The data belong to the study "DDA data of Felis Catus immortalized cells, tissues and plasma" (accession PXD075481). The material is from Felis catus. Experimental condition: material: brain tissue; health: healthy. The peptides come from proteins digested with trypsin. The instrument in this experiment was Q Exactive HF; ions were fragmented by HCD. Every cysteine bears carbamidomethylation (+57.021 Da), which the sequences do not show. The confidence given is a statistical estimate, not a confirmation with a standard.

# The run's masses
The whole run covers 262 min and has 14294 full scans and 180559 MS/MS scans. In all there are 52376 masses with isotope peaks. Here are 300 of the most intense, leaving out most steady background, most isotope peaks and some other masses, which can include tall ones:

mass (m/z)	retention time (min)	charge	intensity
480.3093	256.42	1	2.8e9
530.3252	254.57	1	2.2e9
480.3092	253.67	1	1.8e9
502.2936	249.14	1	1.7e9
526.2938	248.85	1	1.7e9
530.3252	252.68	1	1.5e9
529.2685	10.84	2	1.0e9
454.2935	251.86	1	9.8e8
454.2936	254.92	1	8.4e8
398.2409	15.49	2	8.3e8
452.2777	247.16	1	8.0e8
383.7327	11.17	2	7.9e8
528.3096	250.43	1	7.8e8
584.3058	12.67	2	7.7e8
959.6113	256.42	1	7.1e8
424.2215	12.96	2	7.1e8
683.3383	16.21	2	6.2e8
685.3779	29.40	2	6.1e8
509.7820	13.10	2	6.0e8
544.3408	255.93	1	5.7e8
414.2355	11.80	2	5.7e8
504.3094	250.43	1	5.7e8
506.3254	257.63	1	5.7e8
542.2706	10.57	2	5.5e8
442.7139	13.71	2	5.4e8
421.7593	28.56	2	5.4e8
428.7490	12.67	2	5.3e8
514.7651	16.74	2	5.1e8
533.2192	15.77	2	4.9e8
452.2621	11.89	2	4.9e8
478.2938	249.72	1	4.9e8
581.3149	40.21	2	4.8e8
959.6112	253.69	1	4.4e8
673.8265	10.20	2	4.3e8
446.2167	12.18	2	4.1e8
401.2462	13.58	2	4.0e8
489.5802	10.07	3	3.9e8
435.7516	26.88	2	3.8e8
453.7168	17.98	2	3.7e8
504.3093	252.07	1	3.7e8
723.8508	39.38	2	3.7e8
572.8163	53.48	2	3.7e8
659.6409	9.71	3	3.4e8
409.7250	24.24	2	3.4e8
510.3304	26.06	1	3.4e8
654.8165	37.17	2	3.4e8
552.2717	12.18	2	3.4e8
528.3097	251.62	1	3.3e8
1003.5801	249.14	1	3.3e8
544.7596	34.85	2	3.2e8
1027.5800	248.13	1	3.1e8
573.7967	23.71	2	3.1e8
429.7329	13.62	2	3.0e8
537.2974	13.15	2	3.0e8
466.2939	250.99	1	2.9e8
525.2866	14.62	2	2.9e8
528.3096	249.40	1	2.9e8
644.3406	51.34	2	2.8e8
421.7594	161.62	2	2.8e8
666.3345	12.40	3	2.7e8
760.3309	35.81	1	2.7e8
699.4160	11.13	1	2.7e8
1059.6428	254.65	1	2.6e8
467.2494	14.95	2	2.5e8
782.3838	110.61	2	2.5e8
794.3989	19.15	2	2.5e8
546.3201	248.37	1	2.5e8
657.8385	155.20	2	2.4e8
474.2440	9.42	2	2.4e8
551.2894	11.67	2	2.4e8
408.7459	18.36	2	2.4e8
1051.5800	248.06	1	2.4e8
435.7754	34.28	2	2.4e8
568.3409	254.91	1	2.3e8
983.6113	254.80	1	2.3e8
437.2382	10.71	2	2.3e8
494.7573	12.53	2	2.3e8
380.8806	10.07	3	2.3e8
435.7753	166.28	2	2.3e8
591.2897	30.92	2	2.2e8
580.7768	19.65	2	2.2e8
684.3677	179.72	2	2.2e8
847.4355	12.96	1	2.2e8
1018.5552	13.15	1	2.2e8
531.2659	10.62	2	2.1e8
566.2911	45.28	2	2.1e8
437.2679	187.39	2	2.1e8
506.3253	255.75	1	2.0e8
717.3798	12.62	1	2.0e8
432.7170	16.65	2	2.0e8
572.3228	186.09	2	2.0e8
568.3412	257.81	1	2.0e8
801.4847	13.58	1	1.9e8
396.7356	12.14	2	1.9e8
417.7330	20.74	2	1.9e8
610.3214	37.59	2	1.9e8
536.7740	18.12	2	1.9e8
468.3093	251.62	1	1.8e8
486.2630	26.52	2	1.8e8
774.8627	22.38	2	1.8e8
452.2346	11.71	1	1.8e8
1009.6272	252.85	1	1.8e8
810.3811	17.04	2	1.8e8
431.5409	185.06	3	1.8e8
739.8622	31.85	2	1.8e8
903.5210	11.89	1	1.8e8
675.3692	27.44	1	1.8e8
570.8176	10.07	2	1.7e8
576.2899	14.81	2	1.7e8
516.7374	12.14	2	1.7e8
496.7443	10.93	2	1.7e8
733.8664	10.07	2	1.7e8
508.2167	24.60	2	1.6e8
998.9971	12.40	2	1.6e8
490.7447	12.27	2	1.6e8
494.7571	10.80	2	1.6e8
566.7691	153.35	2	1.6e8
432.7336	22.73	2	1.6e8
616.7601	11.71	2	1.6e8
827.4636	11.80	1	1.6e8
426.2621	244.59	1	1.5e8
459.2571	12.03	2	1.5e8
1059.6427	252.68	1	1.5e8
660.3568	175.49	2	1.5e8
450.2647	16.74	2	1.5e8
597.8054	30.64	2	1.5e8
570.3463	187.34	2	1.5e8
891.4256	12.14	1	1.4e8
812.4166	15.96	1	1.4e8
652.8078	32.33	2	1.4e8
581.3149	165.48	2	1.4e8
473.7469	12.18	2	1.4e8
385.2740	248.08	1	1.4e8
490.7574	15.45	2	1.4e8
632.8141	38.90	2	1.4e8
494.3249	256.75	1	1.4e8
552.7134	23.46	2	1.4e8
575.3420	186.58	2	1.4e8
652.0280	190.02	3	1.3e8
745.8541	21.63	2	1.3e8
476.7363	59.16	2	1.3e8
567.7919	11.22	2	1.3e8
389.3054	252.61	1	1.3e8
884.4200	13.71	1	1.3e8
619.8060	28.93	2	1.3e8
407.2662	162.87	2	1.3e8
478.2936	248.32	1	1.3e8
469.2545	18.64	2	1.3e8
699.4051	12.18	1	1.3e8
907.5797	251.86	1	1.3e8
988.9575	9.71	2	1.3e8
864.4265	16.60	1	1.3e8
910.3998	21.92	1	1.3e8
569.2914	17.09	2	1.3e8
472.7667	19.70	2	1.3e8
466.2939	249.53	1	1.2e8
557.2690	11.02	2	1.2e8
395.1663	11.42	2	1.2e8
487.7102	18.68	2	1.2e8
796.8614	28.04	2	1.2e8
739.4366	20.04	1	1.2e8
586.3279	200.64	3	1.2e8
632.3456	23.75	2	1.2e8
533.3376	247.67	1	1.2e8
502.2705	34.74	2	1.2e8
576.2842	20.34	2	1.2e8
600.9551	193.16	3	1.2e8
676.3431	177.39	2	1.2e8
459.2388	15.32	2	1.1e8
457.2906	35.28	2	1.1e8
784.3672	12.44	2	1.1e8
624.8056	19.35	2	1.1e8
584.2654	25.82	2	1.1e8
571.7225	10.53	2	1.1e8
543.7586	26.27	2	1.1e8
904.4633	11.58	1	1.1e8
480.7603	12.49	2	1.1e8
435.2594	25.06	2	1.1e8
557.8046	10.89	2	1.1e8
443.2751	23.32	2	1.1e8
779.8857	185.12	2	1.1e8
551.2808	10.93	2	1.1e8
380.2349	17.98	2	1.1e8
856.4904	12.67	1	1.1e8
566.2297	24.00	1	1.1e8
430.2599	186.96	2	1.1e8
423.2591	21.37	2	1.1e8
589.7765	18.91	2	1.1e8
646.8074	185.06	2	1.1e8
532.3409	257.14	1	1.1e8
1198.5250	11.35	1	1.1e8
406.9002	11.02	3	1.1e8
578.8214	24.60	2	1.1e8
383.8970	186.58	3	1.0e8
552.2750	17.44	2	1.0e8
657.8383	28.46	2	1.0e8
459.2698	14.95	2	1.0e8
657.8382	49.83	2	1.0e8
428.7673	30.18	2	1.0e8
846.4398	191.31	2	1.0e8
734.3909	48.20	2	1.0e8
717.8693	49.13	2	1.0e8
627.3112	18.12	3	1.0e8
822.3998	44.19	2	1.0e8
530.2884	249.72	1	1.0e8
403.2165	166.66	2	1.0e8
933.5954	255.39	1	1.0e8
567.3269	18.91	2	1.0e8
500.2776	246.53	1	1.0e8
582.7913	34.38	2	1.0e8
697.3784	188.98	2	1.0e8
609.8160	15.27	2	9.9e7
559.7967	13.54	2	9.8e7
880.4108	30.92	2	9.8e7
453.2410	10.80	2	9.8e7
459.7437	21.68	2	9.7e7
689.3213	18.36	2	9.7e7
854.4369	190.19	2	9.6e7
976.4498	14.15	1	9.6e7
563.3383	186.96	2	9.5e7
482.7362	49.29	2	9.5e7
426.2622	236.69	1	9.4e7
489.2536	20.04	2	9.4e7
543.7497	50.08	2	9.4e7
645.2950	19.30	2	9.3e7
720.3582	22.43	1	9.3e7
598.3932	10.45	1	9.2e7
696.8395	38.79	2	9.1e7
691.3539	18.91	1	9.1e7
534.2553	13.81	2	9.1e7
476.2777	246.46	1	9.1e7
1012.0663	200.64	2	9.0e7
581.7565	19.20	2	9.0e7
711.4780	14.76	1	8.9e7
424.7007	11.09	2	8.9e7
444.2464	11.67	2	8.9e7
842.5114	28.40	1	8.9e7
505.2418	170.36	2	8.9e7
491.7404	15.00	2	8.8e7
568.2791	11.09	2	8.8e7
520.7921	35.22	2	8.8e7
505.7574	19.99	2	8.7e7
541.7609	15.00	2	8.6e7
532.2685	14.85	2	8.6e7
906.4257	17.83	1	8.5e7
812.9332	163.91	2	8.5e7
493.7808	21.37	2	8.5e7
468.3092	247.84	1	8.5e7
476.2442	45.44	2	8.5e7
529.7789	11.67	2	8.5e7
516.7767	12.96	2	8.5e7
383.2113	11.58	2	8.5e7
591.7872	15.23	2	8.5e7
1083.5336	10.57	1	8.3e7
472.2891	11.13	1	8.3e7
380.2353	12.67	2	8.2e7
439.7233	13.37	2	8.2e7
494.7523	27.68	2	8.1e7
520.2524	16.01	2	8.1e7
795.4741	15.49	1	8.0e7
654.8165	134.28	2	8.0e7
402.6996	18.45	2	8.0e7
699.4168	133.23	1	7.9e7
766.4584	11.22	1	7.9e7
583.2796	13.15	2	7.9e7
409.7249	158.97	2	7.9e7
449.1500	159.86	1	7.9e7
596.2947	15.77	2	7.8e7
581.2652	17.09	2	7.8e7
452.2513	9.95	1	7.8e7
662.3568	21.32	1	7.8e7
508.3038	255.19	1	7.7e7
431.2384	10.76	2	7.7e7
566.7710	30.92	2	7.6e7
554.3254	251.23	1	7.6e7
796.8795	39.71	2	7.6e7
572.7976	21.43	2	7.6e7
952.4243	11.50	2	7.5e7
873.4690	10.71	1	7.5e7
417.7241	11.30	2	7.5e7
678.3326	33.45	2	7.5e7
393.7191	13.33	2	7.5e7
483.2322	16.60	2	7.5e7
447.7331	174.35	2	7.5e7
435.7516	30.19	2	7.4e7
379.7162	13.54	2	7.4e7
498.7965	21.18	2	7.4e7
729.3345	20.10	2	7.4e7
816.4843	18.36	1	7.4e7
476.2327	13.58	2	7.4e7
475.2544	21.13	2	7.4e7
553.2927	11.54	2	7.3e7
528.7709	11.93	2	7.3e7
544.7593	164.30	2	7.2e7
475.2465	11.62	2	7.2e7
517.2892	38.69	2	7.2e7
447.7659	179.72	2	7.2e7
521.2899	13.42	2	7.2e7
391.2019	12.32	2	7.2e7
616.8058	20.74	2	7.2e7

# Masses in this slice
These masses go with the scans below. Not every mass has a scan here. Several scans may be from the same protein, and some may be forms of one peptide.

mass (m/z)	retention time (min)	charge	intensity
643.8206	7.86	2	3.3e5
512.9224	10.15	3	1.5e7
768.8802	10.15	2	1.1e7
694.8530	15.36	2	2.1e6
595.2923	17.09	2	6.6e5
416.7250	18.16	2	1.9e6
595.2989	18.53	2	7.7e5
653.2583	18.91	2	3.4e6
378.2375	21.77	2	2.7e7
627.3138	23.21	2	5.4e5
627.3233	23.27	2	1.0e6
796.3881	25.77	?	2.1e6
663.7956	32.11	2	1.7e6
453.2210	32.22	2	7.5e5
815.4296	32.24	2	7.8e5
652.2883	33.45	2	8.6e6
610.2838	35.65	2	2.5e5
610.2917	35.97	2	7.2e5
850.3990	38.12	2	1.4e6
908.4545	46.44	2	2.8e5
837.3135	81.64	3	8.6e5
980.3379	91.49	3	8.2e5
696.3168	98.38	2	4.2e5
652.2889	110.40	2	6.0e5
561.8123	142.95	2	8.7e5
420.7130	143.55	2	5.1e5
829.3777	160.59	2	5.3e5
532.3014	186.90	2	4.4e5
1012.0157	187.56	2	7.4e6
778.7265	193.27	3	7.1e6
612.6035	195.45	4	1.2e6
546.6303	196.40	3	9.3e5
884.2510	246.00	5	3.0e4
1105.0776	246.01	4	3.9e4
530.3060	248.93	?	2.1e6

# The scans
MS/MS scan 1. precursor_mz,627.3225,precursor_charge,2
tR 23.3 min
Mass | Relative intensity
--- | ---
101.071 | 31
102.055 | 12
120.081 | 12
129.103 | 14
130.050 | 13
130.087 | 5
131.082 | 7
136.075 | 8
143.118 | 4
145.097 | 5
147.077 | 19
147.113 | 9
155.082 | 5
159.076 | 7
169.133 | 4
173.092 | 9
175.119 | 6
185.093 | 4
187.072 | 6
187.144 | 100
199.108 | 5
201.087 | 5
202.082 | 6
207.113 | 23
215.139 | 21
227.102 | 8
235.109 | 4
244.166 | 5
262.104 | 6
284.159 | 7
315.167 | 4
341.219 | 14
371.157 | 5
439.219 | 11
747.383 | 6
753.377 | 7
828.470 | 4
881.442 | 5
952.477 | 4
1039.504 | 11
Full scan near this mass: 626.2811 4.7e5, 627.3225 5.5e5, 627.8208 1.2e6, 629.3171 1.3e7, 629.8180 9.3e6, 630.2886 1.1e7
Interpretation: TLSAQSNIYEK [near certain, 99%]
Source protein: Dystonin (DST, A0ABI7WZP0)
Fragment annotation: {"147.113": "y1", "439.219": "y3", "753.377": "y6", "881.442": "y7", "952.477": "y8", "1039.504": "y9", "215.139": "b2", "129.103": "y1-H2O", "130.087": "y1-NH3", "284.159": "b3-H2O", "187.144": "a2", "131.082": "internal SA-CO", "159.076": "internal SA", "202.082": "internal SN", "315.167": "internal SNI", "101.071": "imm(Q)", "102.055": "imm(E)", "136.075": "imm(Y)"}

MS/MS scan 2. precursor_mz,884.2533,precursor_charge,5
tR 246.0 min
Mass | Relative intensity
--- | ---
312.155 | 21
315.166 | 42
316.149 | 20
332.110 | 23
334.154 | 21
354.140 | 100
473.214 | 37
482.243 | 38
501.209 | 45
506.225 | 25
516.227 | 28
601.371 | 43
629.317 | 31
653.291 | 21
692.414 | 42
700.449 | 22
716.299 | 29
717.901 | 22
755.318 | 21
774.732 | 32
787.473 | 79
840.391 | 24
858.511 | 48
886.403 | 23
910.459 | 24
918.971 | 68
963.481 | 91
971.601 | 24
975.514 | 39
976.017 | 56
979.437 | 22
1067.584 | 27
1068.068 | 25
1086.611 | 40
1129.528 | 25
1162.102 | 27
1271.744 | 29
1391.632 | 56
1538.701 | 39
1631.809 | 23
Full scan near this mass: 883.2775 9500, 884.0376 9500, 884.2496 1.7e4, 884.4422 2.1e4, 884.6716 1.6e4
Interpretation: NSLYQYFLSYLQSLLLFPPQQ[+0.9840]LKPPAELCPEDINTFK isolated at M+1 [long shot, 10%] or NSLYQYFLSYLQSLLLFPPQ[+0.9840]QLKPPAELCPEDINTFK isolated at M+1 [long shot, 10%] or NSLYQYFLSYLQSLLLFPPQQLKPPAELCPEDINTFK isolated at M+2 [long shot, 5%] or anything else [likely, 75%]
A deamidated peptide is hard to tell from a heavier isotope of the unmodified one.
Source protein: MICOS complex subunit MIC60 (IMMT, A0ABI7VZU1), if the peptide is right
Fragment annotation (first sequence): {"963.481": "y8", "482.243": "y8^2+", "1162.102": "y20^2+", "315.166": "b3"}

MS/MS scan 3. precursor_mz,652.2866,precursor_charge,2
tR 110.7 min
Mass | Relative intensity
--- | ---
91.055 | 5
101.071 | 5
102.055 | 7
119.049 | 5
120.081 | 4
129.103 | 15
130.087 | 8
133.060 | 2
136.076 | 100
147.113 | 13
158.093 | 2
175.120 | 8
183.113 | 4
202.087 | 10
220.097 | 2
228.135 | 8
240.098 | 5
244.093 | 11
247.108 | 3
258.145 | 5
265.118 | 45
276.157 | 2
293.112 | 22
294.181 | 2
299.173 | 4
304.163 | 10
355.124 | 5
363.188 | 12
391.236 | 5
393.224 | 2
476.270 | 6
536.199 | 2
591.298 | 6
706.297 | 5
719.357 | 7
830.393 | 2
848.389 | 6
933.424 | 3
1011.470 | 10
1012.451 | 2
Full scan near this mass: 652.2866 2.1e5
Interpretation: YEYEQDLSEK [near certain, 99%]
Source protein: MICOS complex subunit MIC60 (IMMT, A0ABI7VZU1)
Fragment annotation: {"147.113": "y1", "276.157": "y2", "363.188": "y3", "476.270": "y4", "591.298": "y5", "719.357": "y6", "848.389": "y7", "1011.470": "y8", "293.112": "b2", "129.103": "y1-H2O", "130.087": "y1-NH3", "258.145": "y2-H2O", "830.393": "y7-H2O", "265.118": "a2", "244.093": "internal QD", "536.199": "internal YEQD", "101.071": "imm(Q)", "102.055": "imm(E)", "136.076": "imm(Y)"}

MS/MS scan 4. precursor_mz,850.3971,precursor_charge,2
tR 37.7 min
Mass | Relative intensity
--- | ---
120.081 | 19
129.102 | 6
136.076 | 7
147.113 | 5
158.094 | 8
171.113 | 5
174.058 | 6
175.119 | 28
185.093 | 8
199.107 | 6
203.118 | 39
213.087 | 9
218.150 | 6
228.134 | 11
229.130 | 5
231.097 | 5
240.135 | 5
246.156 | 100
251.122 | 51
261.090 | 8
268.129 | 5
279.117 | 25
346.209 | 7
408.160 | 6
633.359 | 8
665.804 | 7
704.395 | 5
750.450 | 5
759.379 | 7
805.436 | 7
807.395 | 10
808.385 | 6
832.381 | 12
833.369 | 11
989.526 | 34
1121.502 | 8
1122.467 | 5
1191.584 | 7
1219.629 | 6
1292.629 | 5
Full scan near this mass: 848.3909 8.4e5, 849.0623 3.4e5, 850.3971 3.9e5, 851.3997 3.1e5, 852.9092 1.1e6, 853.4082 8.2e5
Interpretation: FMETSDPSTASSLQAK [near certain, 99%]
Source protein: Dystonin (DST, A0ABI7WZP0)
Fragment annotation: {"147.113": "y1", "218.150": "y2", "346.209": "y3", "633.359": "y6", "704.395": "y7", "805.436": "y8", "989.526": "y10", "1191.584": "y12", "1292.629": "y13", "279.117": "b2", "408.160": "b3", "129.102": "y1-H2O", "251.122": "a2", "120.081": "imm(F)"}

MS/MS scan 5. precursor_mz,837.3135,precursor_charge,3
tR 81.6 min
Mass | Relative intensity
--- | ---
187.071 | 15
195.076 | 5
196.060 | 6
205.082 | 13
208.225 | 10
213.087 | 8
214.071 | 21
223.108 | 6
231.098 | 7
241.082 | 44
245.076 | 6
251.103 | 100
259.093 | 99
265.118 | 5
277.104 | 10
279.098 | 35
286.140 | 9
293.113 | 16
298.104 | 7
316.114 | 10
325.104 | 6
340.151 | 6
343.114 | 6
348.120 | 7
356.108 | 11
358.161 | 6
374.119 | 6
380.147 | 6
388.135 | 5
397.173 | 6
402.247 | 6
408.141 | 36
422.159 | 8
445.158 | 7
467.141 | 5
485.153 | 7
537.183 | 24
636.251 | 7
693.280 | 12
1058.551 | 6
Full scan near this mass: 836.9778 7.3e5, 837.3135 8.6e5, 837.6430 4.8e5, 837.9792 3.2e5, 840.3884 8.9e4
Interpretation: not identified

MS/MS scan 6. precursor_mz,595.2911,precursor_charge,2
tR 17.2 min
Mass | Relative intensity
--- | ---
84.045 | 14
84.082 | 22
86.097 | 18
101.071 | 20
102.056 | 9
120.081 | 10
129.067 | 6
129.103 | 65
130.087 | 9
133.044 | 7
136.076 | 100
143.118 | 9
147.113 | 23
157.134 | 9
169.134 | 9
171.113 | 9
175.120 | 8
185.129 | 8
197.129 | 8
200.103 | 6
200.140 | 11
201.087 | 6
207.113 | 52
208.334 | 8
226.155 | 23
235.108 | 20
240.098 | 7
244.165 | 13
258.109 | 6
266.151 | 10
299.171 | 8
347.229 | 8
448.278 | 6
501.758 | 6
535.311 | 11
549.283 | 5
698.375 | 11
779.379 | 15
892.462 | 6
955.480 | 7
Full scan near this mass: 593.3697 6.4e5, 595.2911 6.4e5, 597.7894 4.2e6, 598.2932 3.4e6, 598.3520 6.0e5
Interpretation: YAEQYSTTVK [near certain, 99%]
Source protein: Dystonin (DST, A0ABI7WZP0)
Fragment annotation: {"147.113": "y1", "347.229": "y3", "448.278": "y4", "535.311": "y5", "698.375": "y6", "955.480": "y8", "235.108": "b2", "129.103": "y1-H2O", "130.087": "y1-NH3", "207.113": "a2", "201.087": "internal AE", "240.098": "internal EQ-H2O", "258.109": "internal EQ", "84.045": "imm(E-H2O)", "84.082": "imm(K-NH3)", "101.071": "imm(Q)", "102.056": "imm(E)", "136.076": "imm(Y)"}

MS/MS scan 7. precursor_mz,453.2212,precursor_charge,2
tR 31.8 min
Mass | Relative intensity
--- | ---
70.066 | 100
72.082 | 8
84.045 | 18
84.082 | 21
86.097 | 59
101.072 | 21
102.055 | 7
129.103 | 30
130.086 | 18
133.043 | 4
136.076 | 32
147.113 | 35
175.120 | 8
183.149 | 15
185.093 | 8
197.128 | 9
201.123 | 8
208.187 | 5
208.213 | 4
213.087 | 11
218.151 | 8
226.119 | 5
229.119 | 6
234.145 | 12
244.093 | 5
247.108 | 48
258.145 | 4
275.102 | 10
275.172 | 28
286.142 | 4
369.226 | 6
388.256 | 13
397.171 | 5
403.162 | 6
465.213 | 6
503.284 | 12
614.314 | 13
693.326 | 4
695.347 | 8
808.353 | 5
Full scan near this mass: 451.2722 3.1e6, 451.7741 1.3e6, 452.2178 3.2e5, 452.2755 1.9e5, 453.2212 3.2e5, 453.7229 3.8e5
Interpretation: [-17.0265]-QYQDLGAK [near certain, 99%]
Source protein: AAA+ ATPase domain-containing protein (AFG3L2, A0ABI7W9F3)
Fragment annotation: {"147.113": "y1", "218.151": "y2", "275.172": "y3", "388.256": "y4", "503.284": "y5", "275.102": "b2", "403.162": "b3", "129.103": "y1-H2O", "130.086": "y1-NH3", "201.123": "y2-NH3", "258.145": "y3-NH3", "614.314": "y6-NH3", "84.045": "a1", "247.108": "a2", "229.119": "internal DL", "244.093": "internal QD", "286.142": "internal DLG", "84.082": "imm(K-NH3)", "86.097": "imm(L/I)", "101.072": "imm(Q)", "136.076": "imm(Y)"}

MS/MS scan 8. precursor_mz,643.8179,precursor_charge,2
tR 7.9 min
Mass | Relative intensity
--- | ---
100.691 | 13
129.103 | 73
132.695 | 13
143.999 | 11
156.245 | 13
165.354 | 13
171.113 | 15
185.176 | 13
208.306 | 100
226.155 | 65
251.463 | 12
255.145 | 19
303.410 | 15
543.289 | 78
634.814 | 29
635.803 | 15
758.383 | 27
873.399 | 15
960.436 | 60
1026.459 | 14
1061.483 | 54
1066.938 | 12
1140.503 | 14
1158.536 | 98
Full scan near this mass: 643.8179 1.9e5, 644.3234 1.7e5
Interpretation: KPTSDSQPSSPR [near certain, 98%]
Source protein: Rho GTPase activating protein 39 (ARHGAP39, A0ABI7VSB3)
Fragment annotation: {"543.289": "y5", "758.383": "y7", "873.399": "y8", "960.436": "y9", "1061.483": "y10", "1158.536": "y11", "226.155": "b2", "255.145": "y2-NH3", "634.814": "prec-H2O^2+"}

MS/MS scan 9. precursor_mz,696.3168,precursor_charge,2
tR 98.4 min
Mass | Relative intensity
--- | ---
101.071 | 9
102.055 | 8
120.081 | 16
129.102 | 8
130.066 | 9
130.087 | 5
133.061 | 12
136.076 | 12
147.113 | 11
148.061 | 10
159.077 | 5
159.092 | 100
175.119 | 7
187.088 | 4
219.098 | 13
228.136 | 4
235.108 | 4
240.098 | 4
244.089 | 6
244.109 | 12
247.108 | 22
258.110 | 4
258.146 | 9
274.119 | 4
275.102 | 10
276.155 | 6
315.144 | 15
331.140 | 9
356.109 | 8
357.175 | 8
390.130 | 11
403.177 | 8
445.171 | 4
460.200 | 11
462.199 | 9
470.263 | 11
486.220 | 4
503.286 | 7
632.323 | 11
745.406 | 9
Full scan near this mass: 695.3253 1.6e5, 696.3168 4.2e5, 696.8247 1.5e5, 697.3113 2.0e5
Interpretation: [-17.0265]-QYDQEIENLEK [near certain, 99%]
Source protein: non-specific serine/threonine protein kinase (SLK, A0ABI7VZE5)
Fragment annotation: {"147.113": "y1", "276.155": "y2", "503.286": "y4", "632.323": "y5", "745.406": "y6", "275.102": "b2", "390.130": "b3", "129.102": "y1-H2O", "130.087": "y1-NH3", "258.146": "y2-H2O", "247.108": "a2", "357.175": "internal IEN", "470.263": "internal IENL", "486.220": "internal DQEI", "101.071": "imm(Q)", "102.055": "imm(E)", "136.076": "imm(Y)"}

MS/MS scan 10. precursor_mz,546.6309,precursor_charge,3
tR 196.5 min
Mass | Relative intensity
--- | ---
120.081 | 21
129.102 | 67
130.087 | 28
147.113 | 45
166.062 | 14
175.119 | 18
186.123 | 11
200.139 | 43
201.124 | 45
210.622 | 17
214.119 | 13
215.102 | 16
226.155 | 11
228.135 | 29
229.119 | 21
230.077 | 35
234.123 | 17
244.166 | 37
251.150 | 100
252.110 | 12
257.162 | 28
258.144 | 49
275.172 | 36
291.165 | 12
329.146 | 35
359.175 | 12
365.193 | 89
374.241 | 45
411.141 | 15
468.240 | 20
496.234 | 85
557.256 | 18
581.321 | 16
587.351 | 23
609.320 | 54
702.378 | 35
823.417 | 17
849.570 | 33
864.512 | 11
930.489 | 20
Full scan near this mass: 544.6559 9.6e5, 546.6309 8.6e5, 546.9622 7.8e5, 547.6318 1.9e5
Interpretation: LHNMIVDLDNVVQK [near certain, 99%]
Source protein: MICOS complex subunit MIC60 (IMMT, A0ABI7VZU1)
Fragment annotation: {"147.113": "y1", "275.172": "y2", "374.241": "y3", "587.351": "y5", "702.378": "y6", "930.489": "y8", "251.150": "b2", "365.193": "b3", "496.234": "b4", "609.320": "b5", "823.417": "b7", "129.102": "y1-H2O", "130.087": "y1-NH3", "257.162": "y2-H2O", "258.144": "y2-NH3", "468.240": "a4", "581.321": "a5", "186.123": "internal NV-CO", "200.139": "internal VQ-CO", "201.124": "internal DL-CO", "214.119": "internal NV", "215.102": "internal VD", "228.135": "internal VQ", "229.119": "internal DL", "230.077": "internal DN", "252.110": "internal HN", "329.146": "internal DNV", "359.175": "internal NMI"}

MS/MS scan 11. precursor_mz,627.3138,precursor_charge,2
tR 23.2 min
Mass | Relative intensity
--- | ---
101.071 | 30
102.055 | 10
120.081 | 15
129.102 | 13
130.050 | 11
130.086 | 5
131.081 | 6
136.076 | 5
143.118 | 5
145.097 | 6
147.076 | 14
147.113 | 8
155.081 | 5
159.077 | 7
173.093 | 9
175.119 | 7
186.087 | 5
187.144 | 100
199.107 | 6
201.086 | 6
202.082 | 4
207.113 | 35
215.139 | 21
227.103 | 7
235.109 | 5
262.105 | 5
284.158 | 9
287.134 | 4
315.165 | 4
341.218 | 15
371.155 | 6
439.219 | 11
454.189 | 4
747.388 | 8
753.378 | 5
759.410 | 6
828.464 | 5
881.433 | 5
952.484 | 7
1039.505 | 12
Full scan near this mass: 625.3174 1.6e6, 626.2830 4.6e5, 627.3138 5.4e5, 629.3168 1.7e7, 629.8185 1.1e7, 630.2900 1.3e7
The same precursor as scan 1 and at about the same time. Recurring here: that scan's b2, y1, y3, y6, y7, y8 and y9.
Interpretation: TLSAQSNIYEK [very likely, 90%]
Source protein: Dystonin (DST, A0ABI7WZP0)
Fragment annotation: {"147.113": "y1", "439.219": "y3", "753.378": "y6", "881.433": "y7", "952.484": "y8", "1039.505": "y9", "215.139": "b2", "129.102": "y1-H2O", "130.086": "y1-NH3", "284.158": "b3-H2O", "187.144": "a2", "131.081": "internal SA-CO", "159.077": "internal SA", "202.082": "internal SN", "287.134": "internal SAQ", "315.165": "internal SNI", "101.071": "imm(Q)", "102.055": "imm(E)", "136.076": "imm(Y)"}

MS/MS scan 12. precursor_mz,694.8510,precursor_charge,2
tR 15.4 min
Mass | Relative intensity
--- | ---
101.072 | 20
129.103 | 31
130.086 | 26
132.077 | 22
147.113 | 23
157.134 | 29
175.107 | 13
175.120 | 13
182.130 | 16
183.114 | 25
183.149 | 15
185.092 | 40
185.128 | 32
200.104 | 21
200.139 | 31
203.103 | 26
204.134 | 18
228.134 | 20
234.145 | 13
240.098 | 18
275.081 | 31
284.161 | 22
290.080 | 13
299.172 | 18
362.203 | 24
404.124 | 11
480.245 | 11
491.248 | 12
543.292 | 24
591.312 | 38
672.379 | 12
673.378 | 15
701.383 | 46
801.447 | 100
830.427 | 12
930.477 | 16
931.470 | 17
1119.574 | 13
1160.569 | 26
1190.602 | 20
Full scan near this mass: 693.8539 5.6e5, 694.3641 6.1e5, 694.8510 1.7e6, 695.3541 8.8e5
Interpretation: LANCEPIGTQASK [near certain, 99%]
Source protein: Dystonin (DST, A0ABI7WZP0)
Fragment annotation: {"147.113": "y1", "234.145": "y2", "591.312": "y6", "801.447": "y8", "185.128": "b2", "299.172": "b3", "129.103": "y1-H2O", "130.086": "y1-NH3", "157.134": "a2", "404.124": "internal NCE", "101.072": "imm(Q)"}

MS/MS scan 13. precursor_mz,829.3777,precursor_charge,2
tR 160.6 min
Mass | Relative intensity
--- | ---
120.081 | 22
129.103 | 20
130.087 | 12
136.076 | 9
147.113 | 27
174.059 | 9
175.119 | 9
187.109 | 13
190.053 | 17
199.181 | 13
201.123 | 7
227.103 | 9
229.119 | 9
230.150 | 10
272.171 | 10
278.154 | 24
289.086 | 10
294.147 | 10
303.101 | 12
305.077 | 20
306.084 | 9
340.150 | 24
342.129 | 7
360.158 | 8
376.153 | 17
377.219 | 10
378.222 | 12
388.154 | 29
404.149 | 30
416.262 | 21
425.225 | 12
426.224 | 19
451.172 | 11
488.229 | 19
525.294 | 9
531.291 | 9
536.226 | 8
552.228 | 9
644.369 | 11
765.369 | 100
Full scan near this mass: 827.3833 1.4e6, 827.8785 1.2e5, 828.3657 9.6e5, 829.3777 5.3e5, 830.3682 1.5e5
Interpretation: LLDPEDVDVSSPDEK [toss-up, 50%] or anything else [toss-up, 50%]
Source protein: Dystonin (DST, A0ABI7WZP0), if the peptide is right
Fragment annotation: {"147.113": "y1", "488.229": "y4", "129.103": "y1-H2O", "130.087": "y1-NH3", "199.181": "a2"}

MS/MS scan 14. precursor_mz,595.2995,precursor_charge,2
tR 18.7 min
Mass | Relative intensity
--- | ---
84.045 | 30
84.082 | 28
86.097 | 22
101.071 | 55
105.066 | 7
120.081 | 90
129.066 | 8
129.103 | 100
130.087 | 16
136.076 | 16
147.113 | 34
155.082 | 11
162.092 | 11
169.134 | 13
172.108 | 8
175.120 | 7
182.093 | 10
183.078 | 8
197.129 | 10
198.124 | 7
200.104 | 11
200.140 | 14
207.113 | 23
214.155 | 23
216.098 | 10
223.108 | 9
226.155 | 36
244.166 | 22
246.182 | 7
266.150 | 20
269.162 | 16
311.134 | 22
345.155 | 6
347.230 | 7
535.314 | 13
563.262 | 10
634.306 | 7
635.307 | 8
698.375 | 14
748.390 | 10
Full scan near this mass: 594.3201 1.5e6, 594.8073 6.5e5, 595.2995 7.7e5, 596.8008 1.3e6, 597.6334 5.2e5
Interpretation: FSQQYSTTVK isolated at M+1 [likely, 65%] or YAEQYSTTVK [long shot, 25%]
Another sequence also explains some of the peaks.
Fragment annotation (first sequence): {"147.113": "y1", "246.182": "y2", "347.230": "y3", "535.314": "y5", "698.375": "y6", "129.103": "y1-H2O", "130.087": "y1-NH3", "345.155": "b3-H2O", "207.113": "a2", "84.045": "imm(Q-NH3)", "84.082": "imm(K-NH3)", "101.071": "imm(Q)", "120.081": "imm(F)", "136.076": "imm(Y)"}

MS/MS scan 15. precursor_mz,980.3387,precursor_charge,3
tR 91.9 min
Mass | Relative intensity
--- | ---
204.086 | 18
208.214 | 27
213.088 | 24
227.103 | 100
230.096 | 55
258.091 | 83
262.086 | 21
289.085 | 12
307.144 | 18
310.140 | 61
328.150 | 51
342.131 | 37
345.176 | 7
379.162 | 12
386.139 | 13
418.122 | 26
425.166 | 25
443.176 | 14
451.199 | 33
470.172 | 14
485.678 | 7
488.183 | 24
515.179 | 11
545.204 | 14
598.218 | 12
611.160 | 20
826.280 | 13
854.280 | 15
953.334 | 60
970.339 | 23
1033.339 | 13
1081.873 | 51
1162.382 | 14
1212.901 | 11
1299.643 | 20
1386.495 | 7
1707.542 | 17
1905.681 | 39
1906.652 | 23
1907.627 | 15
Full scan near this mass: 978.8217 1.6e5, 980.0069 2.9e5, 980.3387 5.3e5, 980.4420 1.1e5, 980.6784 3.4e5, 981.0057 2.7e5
Interpretation: unassigned

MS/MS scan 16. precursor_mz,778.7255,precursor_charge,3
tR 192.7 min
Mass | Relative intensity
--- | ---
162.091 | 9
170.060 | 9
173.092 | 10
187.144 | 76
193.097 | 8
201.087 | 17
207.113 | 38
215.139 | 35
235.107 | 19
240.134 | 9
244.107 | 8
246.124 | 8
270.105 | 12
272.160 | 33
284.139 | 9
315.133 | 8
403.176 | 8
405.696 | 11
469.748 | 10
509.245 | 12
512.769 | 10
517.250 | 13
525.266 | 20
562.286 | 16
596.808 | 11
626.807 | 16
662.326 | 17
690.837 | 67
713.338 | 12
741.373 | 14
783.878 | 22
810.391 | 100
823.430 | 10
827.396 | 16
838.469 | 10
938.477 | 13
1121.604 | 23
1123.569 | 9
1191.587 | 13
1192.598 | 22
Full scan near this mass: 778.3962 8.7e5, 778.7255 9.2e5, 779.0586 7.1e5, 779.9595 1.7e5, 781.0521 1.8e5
Interpretation: unknown

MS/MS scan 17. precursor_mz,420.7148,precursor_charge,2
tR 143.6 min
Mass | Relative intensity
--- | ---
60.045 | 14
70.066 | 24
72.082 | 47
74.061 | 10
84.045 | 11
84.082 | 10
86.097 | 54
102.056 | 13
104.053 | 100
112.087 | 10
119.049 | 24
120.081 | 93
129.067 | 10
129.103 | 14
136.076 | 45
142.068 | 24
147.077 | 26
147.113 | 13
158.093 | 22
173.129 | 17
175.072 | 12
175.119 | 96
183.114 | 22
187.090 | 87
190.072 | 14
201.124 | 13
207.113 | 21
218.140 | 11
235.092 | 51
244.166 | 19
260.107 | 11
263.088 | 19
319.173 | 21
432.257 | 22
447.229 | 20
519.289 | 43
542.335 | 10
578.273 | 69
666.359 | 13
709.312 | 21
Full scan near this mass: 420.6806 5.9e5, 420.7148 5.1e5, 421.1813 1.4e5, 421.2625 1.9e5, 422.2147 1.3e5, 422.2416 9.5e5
Interpretation: SSFSGISR [likely, 80%] or anything else [long shot, 20%]
Source protein: Family with sequence similarity 131 member B (FAM131B, A0ABI7YDU9), if the peptide is right
Fragment annotation: {"175.119": "y1", "432.257": "y4", "519.289": "y5", "666.359": "y6", "175.072": "b2", "158.093": "y1-NH3", "60.045": "a1", "147.077": "a2", "86.097": "imm(L/I)", "112.087": "imm(R-NH3)", "120.081": "imm(F)"}

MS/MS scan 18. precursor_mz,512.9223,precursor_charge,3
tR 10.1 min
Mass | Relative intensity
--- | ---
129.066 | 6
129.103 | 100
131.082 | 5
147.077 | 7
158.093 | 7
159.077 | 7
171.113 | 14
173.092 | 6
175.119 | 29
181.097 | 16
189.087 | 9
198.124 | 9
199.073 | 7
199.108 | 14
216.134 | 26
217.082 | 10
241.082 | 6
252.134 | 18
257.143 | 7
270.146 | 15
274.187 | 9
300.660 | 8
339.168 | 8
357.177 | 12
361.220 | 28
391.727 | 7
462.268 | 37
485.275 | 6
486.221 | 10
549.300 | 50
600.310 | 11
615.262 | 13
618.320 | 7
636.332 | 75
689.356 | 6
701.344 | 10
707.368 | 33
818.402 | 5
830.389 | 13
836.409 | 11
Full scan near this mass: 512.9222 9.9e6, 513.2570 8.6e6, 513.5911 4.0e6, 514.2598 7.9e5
Interpretation: SKPTASEEASSTSVR [near certain, 98%]
Source protein: MICOS complex subunit MIC60 (IMMT, A0ABI7VZU1)
Fragment annotation: {"175.119": "y1", "274.187": "y2", "361.220": "y3", "462.268": "y4", "549.300": "y5", "636.332": "y6", "707.368": "y7", "836.409": "y8", "216.134": "b2", "485.275": "b5", "701.344": "b7", "830.389": "b8", "158.093": "y1-NH3", "618.320": "y6-H2O", "689.356": "y7-H2O", "818.402": "y8-H2O", "198.124": "b2-H2O", "199.108": "b2-NH3", "486.221": "b10-NH3^2+", "131.082": "internal AS-CO", "159.077": "internal AS", "173.092": "internal TA", "189.087": "internal ST", "199.073": "internal SE-H2O", "217.082": "internal SE", "252.134": "internal PTA-H2O", "270.146": "internal PTA", "357.177": "internal PTAS", "615.262": "internal PTASEE"}

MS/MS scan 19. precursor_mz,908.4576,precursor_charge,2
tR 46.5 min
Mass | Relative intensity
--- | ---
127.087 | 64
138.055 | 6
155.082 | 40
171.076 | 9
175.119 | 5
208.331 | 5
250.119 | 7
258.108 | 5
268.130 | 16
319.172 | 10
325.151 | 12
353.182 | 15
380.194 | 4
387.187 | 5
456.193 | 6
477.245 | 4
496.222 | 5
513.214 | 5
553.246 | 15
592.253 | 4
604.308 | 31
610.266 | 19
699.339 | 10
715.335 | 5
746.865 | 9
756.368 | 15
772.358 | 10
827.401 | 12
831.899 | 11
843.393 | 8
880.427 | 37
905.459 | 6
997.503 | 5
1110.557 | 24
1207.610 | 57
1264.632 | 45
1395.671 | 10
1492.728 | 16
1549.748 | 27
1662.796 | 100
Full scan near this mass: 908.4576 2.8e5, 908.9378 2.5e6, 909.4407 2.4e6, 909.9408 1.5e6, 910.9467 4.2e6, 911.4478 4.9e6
Interpretation: [-17.0265]-QLQESQTLGDTKVEEK [toss-up, 60%] or anything else [toss-up, 40%]
Source protein: Dystonin (DST, A0ABI7WZP0), if the peptide is right
Fragment annotation: {"905.459": "y8", "353.182": "b3", "387.187": "y3-H2O"}

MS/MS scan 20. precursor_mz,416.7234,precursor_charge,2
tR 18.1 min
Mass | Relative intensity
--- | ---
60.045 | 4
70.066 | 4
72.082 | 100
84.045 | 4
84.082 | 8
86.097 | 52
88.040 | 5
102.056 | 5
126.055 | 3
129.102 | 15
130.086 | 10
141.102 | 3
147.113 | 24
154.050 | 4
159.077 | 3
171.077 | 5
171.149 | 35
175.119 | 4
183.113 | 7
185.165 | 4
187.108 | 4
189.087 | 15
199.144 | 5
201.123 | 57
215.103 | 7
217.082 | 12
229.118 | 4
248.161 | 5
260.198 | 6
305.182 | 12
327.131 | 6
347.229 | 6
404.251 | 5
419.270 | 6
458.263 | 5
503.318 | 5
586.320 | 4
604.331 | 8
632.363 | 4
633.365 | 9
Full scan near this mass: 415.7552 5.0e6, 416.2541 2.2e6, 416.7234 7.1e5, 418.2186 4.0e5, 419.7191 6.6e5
Interpretation: DLEQSIK [long shot, 35%] or DIEQSLK [long shot, 35%] or DIEQSIK [long shot, 20%]
I/L variants: identical fragment masses.
Source protein: non-specific serine/threonine protein kinase (SLK, A0ABI7VZE5)
Fragment annotation (first sequence): {"147.113": "y1", "260.198": "y2", "347.229": "y3", "604.331": "y5", "229.118": "b2", "129.102": "y1-H2O", "130.086": "y1-NH3", "458.263": "y4-NH3", "586.320": "y5-H2O", "88.040": "a1", "201.123": "a2", "60.045": "imm(S)", "84.045": "imm(E-H2O)", "84.082": "imm(K-NH3)", "86.097": "imm(L/I)", "102.056": "imm(E)"}

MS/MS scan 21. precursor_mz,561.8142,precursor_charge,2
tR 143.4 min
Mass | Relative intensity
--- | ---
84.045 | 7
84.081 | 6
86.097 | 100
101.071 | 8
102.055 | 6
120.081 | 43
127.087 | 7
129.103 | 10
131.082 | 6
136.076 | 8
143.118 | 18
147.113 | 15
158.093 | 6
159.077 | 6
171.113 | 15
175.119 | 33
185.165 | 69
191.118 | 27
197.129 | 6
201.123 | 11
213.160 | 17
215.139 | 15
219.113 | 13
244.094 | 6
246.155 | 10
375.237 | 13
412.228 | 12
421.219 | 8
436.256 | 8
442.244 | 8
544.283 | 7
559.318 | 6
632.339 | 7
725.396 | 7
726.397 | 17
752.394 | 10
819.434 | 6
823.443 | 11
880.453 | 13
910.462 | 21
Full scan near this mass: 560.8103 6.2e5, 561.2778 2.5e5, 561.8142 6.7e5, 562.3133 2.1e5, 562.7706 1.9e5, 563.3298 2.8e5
Interpretation: VISASQTFAAK [near certain, 99%]
Source protein: Phospholipid/glycerol acyltransferase domain-containing protein (AGPAT5, A0ABI7VVJ4)
Fragment annotation: {"147.113": "y1", "436.256": "y4", "752.394": "y7", "910.462": "y9", "213.160": "b2", "129.103": "y1-H2O", "201.123": "y2-NH3", "185.165": "a2", "131.082": "internal SA-CO", "159.077": "internal SA", "191.118": "internal FA-CO", "219.113": "internal FA", "84.045": "imm(Q-NH3)", "84.081": "imm(K-NH3)", "86.097": "imm(L/I)", "101.071": "imm(Q)", "120.081": "imm(F)"}

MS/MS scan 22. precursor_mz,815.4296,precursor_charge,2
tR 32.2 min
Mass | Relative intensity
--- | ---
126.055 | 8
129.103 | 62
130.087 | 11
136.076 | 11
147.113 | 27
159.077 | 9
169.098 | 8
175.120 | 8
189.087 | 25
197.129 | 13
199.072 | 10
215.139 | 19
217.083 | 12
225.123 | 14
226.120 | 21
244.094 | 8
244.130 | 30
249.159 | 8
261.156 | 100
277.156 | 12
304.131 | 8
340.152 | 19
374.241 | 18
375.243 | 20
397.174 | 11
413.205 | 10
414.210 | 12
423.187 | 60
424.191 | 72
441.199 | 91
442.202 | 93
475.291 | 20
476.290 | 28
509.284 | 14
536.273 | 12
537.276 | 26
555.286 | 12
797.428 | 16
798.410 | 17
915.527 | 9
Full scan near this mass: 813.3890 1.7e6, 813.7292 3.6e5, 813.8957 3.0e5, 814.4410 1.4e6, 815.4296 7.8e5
Interpretation: LEQDQTSAQLQLQK [toss-up, 60%] or TGAEGAVLDEAKNINK [long shot, 5%] or anything else [long shot, 35%]
Another sequence also explains some of the peaks.
Source protein: Dystonin (DST, A0ABI7WZP0), if the peptide is right
Fragment annotation (first sequence): {"147.113": "y1", "915.527": "y8", "129.103": "y1-H2O", "130.087": "y1-NH3", "225.123": "b2-H2O", "215.139": "a2"}

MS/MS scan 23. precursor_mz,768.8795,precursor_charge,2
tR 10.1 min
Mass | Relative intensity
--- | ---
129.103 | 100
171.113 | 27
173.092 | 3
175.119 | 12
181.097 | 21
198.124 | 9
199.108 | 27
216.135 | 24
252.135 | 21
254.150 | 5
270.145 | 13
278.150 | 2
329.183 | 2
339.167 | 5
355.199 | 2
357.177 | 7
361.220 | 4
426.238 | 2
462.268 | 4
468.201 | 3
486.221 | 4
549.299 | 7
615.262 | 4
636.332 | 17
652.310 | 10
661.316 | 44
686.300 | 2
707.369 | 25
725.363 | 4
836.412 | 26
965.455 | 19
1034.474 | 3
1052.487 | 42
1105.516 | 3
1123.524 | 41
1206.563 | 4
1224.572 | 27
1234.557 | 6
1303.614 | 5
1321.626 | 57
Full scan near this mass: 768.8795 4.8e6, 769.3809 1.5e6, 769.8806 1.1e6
The same neutral mass as scan 18, at another charge and at about the same time. Shared peaks include that scan's b2, y1, y3, y4, y5, y6, y7 and y8.
Interpretation: SKPTASEEASSTSVR [near certain, 99%]
Source protein: MICOS complex subunit MIC60 (IMMT, A0ABI7VZU1)
Fragment annotation: {"175.119": "y1", "361.220": "y3", "462.268": "y4", "549.299": "y5", "636.332": "y6", "707.369": "y7", "836.412": "y8", "965.455": "y9", "1052.487": "y10", "1123.524": "y11", "1224.572": "y12", "1321.626": "y13", "661.316": "y13^2+", "725.363": "y14^2+", "216.135": "b2", "1034.474": "y10-H2O", "1105.516": "y11-H2O", "1206.563": "y12-H2O", "1303.614": "y13-H2O", "652.310": "y13-H2O^2+", "198.124": "b2-H2O", "199.108": "b2-NH3", "486.221": "b10-NH3^2+", "173.092": "internal TA", "252.135": "internal PTA-H2O", "270.145": "internal PTA", "357.177": "internal PTAS", "615.262": "internal PTASEE"}

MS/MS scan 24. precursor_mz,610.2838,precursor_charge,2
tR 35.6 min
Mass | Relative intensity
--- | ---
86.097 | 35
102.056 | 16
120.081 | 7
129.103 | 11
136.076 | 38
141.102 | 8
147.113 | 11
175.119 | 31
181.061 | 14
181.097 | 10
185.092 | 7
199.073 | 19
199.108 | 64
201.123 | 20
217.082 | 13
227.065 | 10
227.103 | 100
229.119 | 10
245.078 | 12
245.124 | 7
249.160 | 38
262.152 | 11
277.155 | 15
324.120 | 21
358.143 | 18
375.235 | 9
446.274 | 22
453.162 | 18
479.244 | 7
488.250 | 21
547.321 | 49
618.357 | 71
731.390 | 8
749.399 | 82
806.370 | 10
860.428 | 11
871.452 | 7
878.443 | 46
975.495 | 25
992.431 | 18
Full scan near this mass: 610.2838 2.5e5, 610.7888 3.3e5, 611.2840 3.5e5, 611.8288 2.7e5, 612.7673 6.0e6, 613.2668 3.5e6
Interpretation: EDPEMATALSR [near certain, 99%]
Source protein: Family with sequence similarity 131 member B (FAM131B, A0ABI7YDU9)
Fragment annotation: {"175.119": "y1", "262.152": "y2", "375.235": "y3", "446.274": "y4", "547.321": "y5", "618.357": "y6", "749.399": "y7", "878.443": "y8", "975.495": "y9", "488.250": "y9^2+", "245.078": "b2", "245.124": "y2-NH3", "731.390": "y7-H2O", "860.428": "y8-H2O", "479.244": "y9-H2O^2+", "227.065": "b2-H2O", "324.120": "b3-H2O", "453.162": "b4-H2O", "102.056": "a1", "217.082": "a2", "199.108": "internal PE-CO", "201.123": "internal LS", "227.103": "internal PE", "358.143": "internal PEM", "86.097": "imm(L/I)"}

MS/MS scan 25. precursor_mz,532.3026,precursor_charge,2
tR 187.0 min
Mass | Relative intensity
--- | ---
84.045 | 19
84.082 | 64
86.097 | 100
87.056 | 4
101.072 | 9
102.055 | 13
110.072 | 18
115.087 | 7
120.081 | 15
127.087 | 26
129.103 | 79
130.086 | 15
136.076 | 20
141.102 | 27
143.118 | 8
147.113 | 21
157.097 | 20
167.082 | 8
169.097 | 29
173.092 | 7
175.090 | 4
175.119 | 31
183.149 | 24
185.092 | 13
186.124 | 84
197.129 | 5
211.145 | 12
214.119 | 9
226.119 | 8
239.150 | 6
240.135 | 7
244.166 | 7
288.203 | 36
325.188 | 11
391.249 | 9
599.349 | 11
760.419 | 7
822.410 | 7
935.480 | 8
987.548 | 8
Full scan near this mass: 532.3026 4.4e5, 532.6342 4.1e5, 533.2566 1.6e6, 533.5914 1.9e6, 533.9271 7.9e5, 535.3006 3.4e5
Interpretation: KLEQLYNR [likely, 70%] or anything else [long shot, 30%]
Source protein: DCN1-like protein (DCUN1D1, A0ABI7YZC9), if the peptide is right
Fragment annotation: {"175.119": "y1", "822.410": "y6", "935.480": "y7", "84.045": "imm(E-H2O)", "84.082": "imm(K-NH3)", "86.097": "imm(L/I)", "87.056": "imm(N)", "101.072": "imm(Q)", "102.055": "imm(E)", "136.076": "imm(Y)"}

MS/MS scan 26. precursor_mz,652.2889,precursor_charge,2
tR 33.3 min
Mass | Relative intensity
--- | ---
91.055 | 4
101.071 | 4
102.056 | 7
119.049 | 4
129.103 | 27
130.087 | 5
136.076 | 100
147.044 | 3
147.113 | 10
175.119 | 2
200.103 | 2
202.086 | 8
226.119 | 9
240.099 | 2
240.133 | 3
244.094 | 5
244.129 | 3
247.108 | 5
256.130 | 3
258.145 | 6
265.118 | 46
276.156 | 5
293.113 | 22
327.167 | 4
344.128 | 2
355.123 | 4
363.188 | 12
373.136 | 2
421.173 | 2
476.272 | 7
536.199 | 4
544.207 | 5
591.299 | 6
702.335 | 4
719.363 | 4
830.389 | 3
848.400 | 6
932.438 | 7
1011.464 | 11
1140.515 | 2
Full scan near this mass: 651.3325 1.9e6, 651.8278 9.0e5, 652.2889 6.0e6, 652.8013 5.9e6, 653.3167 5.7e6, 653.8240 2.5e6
The same precursor as scan 3, but 77 min earlier. Shared peaks include scan 3's y1, y2, y3, y4, y5, y6, y7 and y8.
Interpretation: YEYEQDLSEK [near certain, 99%]
Source protein: MICOS complex subunit MIC60 (IMMT, A0ABI7VZU1)
Fragment annotation: {"147.113": "y1", "276.156": "y2", "363.188": "y3", "476.272": "y4", "591.299": "y5", "719.363": "y6", "848.400": "y7", "1011.464": "y8", "1140.515": "y9", "293.113": "b2", "129.103": "y1-H2O", "130.087": "y1-NH3", "258.145": "y2-H2O", "702.335": "y6-NH3", "830.389": "y7-H2O", "265.118": "a2", "244.094": "internal QD", "355.123": "internal EQD-H2O", "373.136": "internal EQD", "421.173": "internal YEQ", "536.199": "internal YEQD", "101.071": "imm(Q)", "102.056": "imm(E)", "136.076": "imm(Y)"}

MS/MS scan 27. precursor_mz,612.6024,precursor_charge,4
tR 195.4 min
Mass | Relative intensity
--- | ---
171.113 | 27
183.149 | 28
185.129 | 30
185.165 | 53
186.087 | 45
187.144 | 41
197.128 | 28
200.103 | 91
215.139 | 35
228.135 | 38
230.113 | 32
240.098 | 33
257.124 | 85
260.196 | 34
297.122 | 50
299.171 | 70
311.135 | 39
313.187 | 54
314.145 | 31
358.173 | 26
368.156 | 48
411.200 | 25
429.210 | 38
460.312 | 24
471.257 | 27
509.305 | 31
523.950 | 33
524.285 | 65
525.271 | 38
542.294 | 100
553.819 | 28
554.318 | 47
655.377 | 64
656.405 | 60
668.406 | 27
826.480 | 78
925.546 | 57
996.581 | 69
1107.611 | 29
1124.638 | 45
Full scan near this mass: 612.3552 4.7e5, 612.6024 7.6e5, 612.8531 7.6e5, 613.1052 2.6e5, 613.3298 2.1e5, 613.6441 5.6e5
Interpretation: ITQQAIIAQNAAVQAVSAHASILK isolated at M+1 [very likely, 90%] or ITQQAIIAQN[+0.9840]AAVQAVSAHASILK [long shot, 5%]
A deamidated peptide is hard to tell from a heavier isotope of the unmodified one.
Source protein: MICOS complex subunit MIC60 (IMMT, A0ABI7VZU1)
Fragment annotation (first sequence): {"260.196": "y2", "187.144": "y3^2+", "460.312": "y4", "668.406": "y6", "826.480": "y8", "925.546": "y9", "996.581": "y10", "1124.638": "y11", "215.139": "b2", "471.257": "b4", "542.294": "b5", "655.377": "b6", "1107.611": "y11-NH3", "553.819": "y11-H2O^2+", "554.318": "y11-NH3^2+", "197.128": "b2-H2O", "524.285": "b5-H2O", "525.271": "b5-NH3", "171.113": "internal AV", "185.129": "internal AI", "186.087": "internal NA", "200.103": "internal QA", "228.135": "internal VQ", "230.113": "internal TQ", "257.124": "internal QQ", "299.171": "internal AVQ", "313.187": "internal QAI", "314.145": "internal AQN", "358.173": "internal TQQ", "429.210": "internal TQQA"}

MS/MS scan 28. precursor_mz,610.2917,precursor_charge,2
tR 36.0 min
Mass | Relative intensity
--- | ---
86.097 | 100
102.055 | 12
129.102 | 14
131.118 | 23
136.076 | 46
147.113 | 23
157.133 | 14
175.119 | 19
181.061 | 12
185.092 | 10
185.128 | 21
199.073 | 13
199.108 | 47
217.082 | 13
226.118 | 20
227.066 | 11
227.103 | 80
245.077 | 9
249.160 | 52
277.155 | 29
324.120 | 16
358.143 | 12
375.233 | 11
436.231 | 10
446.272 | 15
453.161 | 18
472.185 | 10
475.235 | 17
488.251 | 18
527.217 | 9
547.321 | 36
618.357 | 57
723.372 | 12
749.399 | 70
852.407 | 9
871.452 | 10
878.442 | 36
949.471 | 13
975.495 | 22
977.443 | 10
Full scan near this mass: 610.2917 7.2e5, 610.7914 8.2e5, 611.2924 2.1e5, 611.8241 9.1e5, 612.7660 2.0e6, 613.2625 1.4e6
Same precursor as scan 24 and at about the same time. Recurring here: scan 24's y3, y4, y5, y6, y7, y8, y9 and y9^2+.
Interpretation: EDPEMATALSR [near certain, 99%]
Source protein: Family with sequence similarity 131 member B (FAM131B, A0ABI7YDU9)
Fragment annotation: {"175.119": "y1", "375.233": "y3", "446.272": "y4", "547.321": "y5", "618.357": "y6", "749.399": "y7", "878.442": "y8", "975.495": "y9", "488.251": "y9^2+", "245.077": "b2", "227.066": "b2-H2O", "324.120": "b3-H2O", "453.161": "b4-H2O", "102.055": "a1", "217.082": "a2", "157.133": "internal AL-CO", "185.128": "internal AL", "199.108": "internal PE-CO", "227.103": "internal PE", "358.143": "internal PEM", "86.097": "imm(L/I)"}

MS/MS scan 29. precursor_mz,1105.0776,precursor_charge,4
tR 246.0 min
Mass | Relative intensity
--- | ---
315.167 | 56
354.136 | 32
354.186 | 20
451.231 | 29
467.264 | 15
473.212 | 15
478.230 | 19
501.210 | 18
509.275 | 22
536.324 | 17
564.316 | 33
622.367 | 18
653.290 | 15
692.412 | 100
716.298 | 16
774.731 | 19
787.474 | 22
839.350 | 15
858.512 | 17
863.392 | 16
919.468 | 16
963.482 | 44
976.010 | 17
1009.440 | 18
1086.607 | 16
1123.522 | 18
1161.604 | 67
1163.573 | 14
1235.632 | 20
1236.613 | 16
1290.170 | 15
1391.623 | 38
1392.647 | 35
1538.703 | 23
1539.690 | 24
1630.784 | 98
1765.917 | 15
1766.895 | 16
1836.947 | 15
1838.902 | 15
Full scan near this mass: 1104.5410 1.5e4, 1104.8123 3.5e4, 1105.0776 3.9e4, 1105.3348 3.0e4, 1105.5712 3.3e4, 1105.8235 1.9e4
Interpretation: NSLYQYFLSYLQSLLLFPPQQLKPPAELCPEDINTFK isolated at M+2 [likely, 80%] or anything else [long shot, 20%]
Source protein: MICOS complex subunit MIC60 (IMMT, A0ABI7VZU1), if the peptide is right
Fragment annotation: {"509.275": "y4", "622.367": "y5", "963.482": "y8", "1123.522": "y9", "1236.613": "y10", "1630.784": "y14", "1161.604": "y20^2+", "774.731": "y20^3+", "315.167": "b3", "478.230": "b4", "1766.895": "b30-NH3^2+", "451.231": "internal PPQQ", "467.264": "internal PQQL", "564.316": "internal PPQQL", "692.412": "internal PPQQLK"}

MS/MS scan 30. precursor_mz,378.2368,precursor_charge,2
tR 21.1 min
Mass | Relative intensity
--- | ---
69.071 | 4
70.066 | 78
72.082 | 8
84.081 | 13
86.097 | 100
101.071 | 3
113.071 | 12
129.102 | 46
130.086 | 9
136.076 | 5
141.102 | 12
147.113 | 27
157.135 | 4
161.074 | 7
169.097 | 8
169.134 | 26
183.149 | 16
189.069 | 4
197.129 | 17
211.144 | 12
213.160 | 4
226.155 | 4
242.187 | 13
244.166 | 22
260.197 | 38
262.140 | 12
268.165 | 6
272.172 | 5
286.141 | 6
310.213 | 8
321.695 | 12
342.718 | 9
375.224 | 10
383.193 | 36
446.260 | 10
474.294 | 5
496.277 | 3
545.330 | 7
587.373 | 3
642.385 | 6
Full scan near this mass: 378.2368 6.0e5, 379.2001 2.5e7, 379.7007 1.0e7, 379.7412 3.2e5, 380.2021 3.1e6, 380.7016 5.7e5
Interpretation: IPVADIK [likely, 70%] or LPVADIK [long shot, 30%]
I/L variants: identical fragment masses.
Source protein: Engulfment and cell motility 2 (ELMO2, A0ABI7YMN1)
Fragment annotation (first sequence): {"147.113": "y1", "260.197": "y2", "375.224": "y3", "446.260": "y4", "545.330": "y5", "642.385": "y6", "321.695": "y6^2+", "211.144": "b2", "310.213": "b3", "496.277": "b5", "129.102": "y1-H2O", "130.086": "y1-NH3", "242.187": "y2-H2O", "183.149": "a2", "169.134": "internal PV-CO", "197.129": "internal PV", "268.165": "internal PVA", "286.141": "internal VAD", "383.193": "internal PVAD", "70.066": "imm(P)", "72.082": "imm(V)", "84.081": "imm(K-NH3)", "86.097": "imm(L/I)"}

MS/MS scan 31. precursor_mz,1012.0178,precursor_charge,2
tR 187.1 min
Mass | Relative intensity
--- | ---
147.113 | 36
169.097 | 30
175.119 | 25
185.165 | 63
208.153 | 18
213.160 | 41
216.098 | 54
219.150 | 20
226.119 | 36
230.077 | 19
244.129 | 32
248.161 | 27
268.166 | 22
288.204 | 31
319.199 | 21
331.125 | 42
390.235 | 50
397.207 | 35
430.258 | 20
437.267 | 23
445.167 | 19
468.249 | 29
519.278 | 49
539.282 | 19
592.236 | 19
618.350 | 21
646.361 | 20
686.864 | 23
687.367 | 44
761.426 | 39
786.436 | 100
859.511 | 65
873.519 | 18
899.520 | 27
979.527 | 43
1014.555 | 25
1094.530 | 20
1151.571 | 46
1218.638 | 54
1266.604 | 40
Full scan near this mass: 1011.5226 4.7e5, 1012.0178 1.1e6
Interpretation: unidentified

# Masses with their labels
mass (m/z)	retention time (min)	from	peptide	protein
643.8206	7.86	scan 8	KPTSDSQPSSPR	ARHGAP39
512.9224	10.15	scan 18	SKPTASEEASSTSVR	IMMT
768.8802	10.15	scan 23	SKPTASEEASSTSVR	IMMT
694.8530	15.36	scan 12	LANCEPIGTQASK	DST
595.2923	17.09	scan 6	YAEQYSTTVK	DST
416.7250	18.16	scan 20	DLEQSIK (I or L uncertain)	SLK
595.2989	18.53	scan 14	FSQQYSTTVK isolated at M+1 (uncertain)	-
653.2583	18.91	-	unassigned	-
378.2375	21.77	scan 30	IPVADIK (I or L uncertain)	ELMO2
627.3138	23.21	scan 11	TLSAQSNIYEK	DST
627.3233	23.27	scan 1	TLSAQSNIYEK	DST
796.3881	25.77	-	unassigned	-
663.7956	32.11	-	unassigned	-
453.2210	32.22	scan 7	[-17.0265]-QYQDLGAK	AFG3L2
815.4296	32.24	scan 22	LEQDQTSAQLQLQK (uncertain)	DST, if the peptide is right
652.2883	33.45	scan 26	YEYEQDLSEK	IMMT
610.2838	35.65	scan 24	EDPEMATALSR	FAM131B
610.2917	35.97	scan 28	EDPEMATALSR	FAM131B
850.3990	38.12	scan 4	FMETSDPSTASSLQAK	DST
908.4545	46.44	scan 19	[-17.0265]-QLQESQTLGDTKVEEK (uncertain)	DST, if the peptide is right
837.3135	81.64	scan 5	unassigned	-
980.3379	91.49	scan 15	unassigned	-
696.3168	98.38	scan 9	[-17.0265]-QYDQEIENLEK	SLK
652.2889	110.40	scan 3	YEYEQDLSEK	IMMT
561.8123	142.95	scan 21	VISASQTFAAK	AGPAT5
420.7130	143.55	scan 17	SSFSGISR (uncertain)	FAM131B, if the peptide is right
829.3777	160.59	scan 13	LLDPEDVDVSSPDEK (only a guess)	DST, if the peptide is right
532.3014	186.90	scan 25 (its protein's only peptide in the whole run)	KLEQLYNR (uncertain)	DCUN1D1, if the peptide is right (rests on one peptide)
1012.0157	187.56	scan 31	unassigned	-
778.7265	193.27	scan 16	unassigned	-
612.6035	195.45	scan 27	ITQQAIIAQNAAVQAVSAHASILK isolated at M+1	IMMT
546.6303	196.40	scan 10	LHNMIVDLDNVVQK	IMMT
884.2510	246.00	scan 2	NSLYQYFLSYLQSLLLFPPQQ[+0.9840]LKPPAELCPEDINTFK isolated at M+1 (only a guess)	IMMT, if the peptide is right
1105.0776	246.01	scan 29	NSLYQYFLSYLQSLLLFPPQQLKPPAELCPEDINTFK isolated at M+2 (uncertain)	IMMT, if the peptide is right
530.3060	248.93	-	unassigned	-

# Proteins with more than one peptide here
- Scans 1, 4, 6, 11 and 12: 4 peptides of Dystonin (DST, A0ABI7WZP0). These scans cover residues 1533-1542, 4400-4415, 5070-5080 and 5699-5711 of its 7775 residues. Scans 13, 19 and 22 may belong here too.
- Scans 3, 10, 18, 23, 26 and 27: 4 peptides of MICOS complex subunit MIC60 (IMMT, A0ABI7VZU1). These scans cover residues 180-194, 233-256, 330-343 and 506-515 of its 757 residues. Scans 2 and 29 may belong here too.
- Scans 9 and 20: 2 peptides of non-specific serine/threonine protein kinase (SLK, A0ABI7VZE5). These scans cover residues 462-468 and 879-889 of its 1241 residues.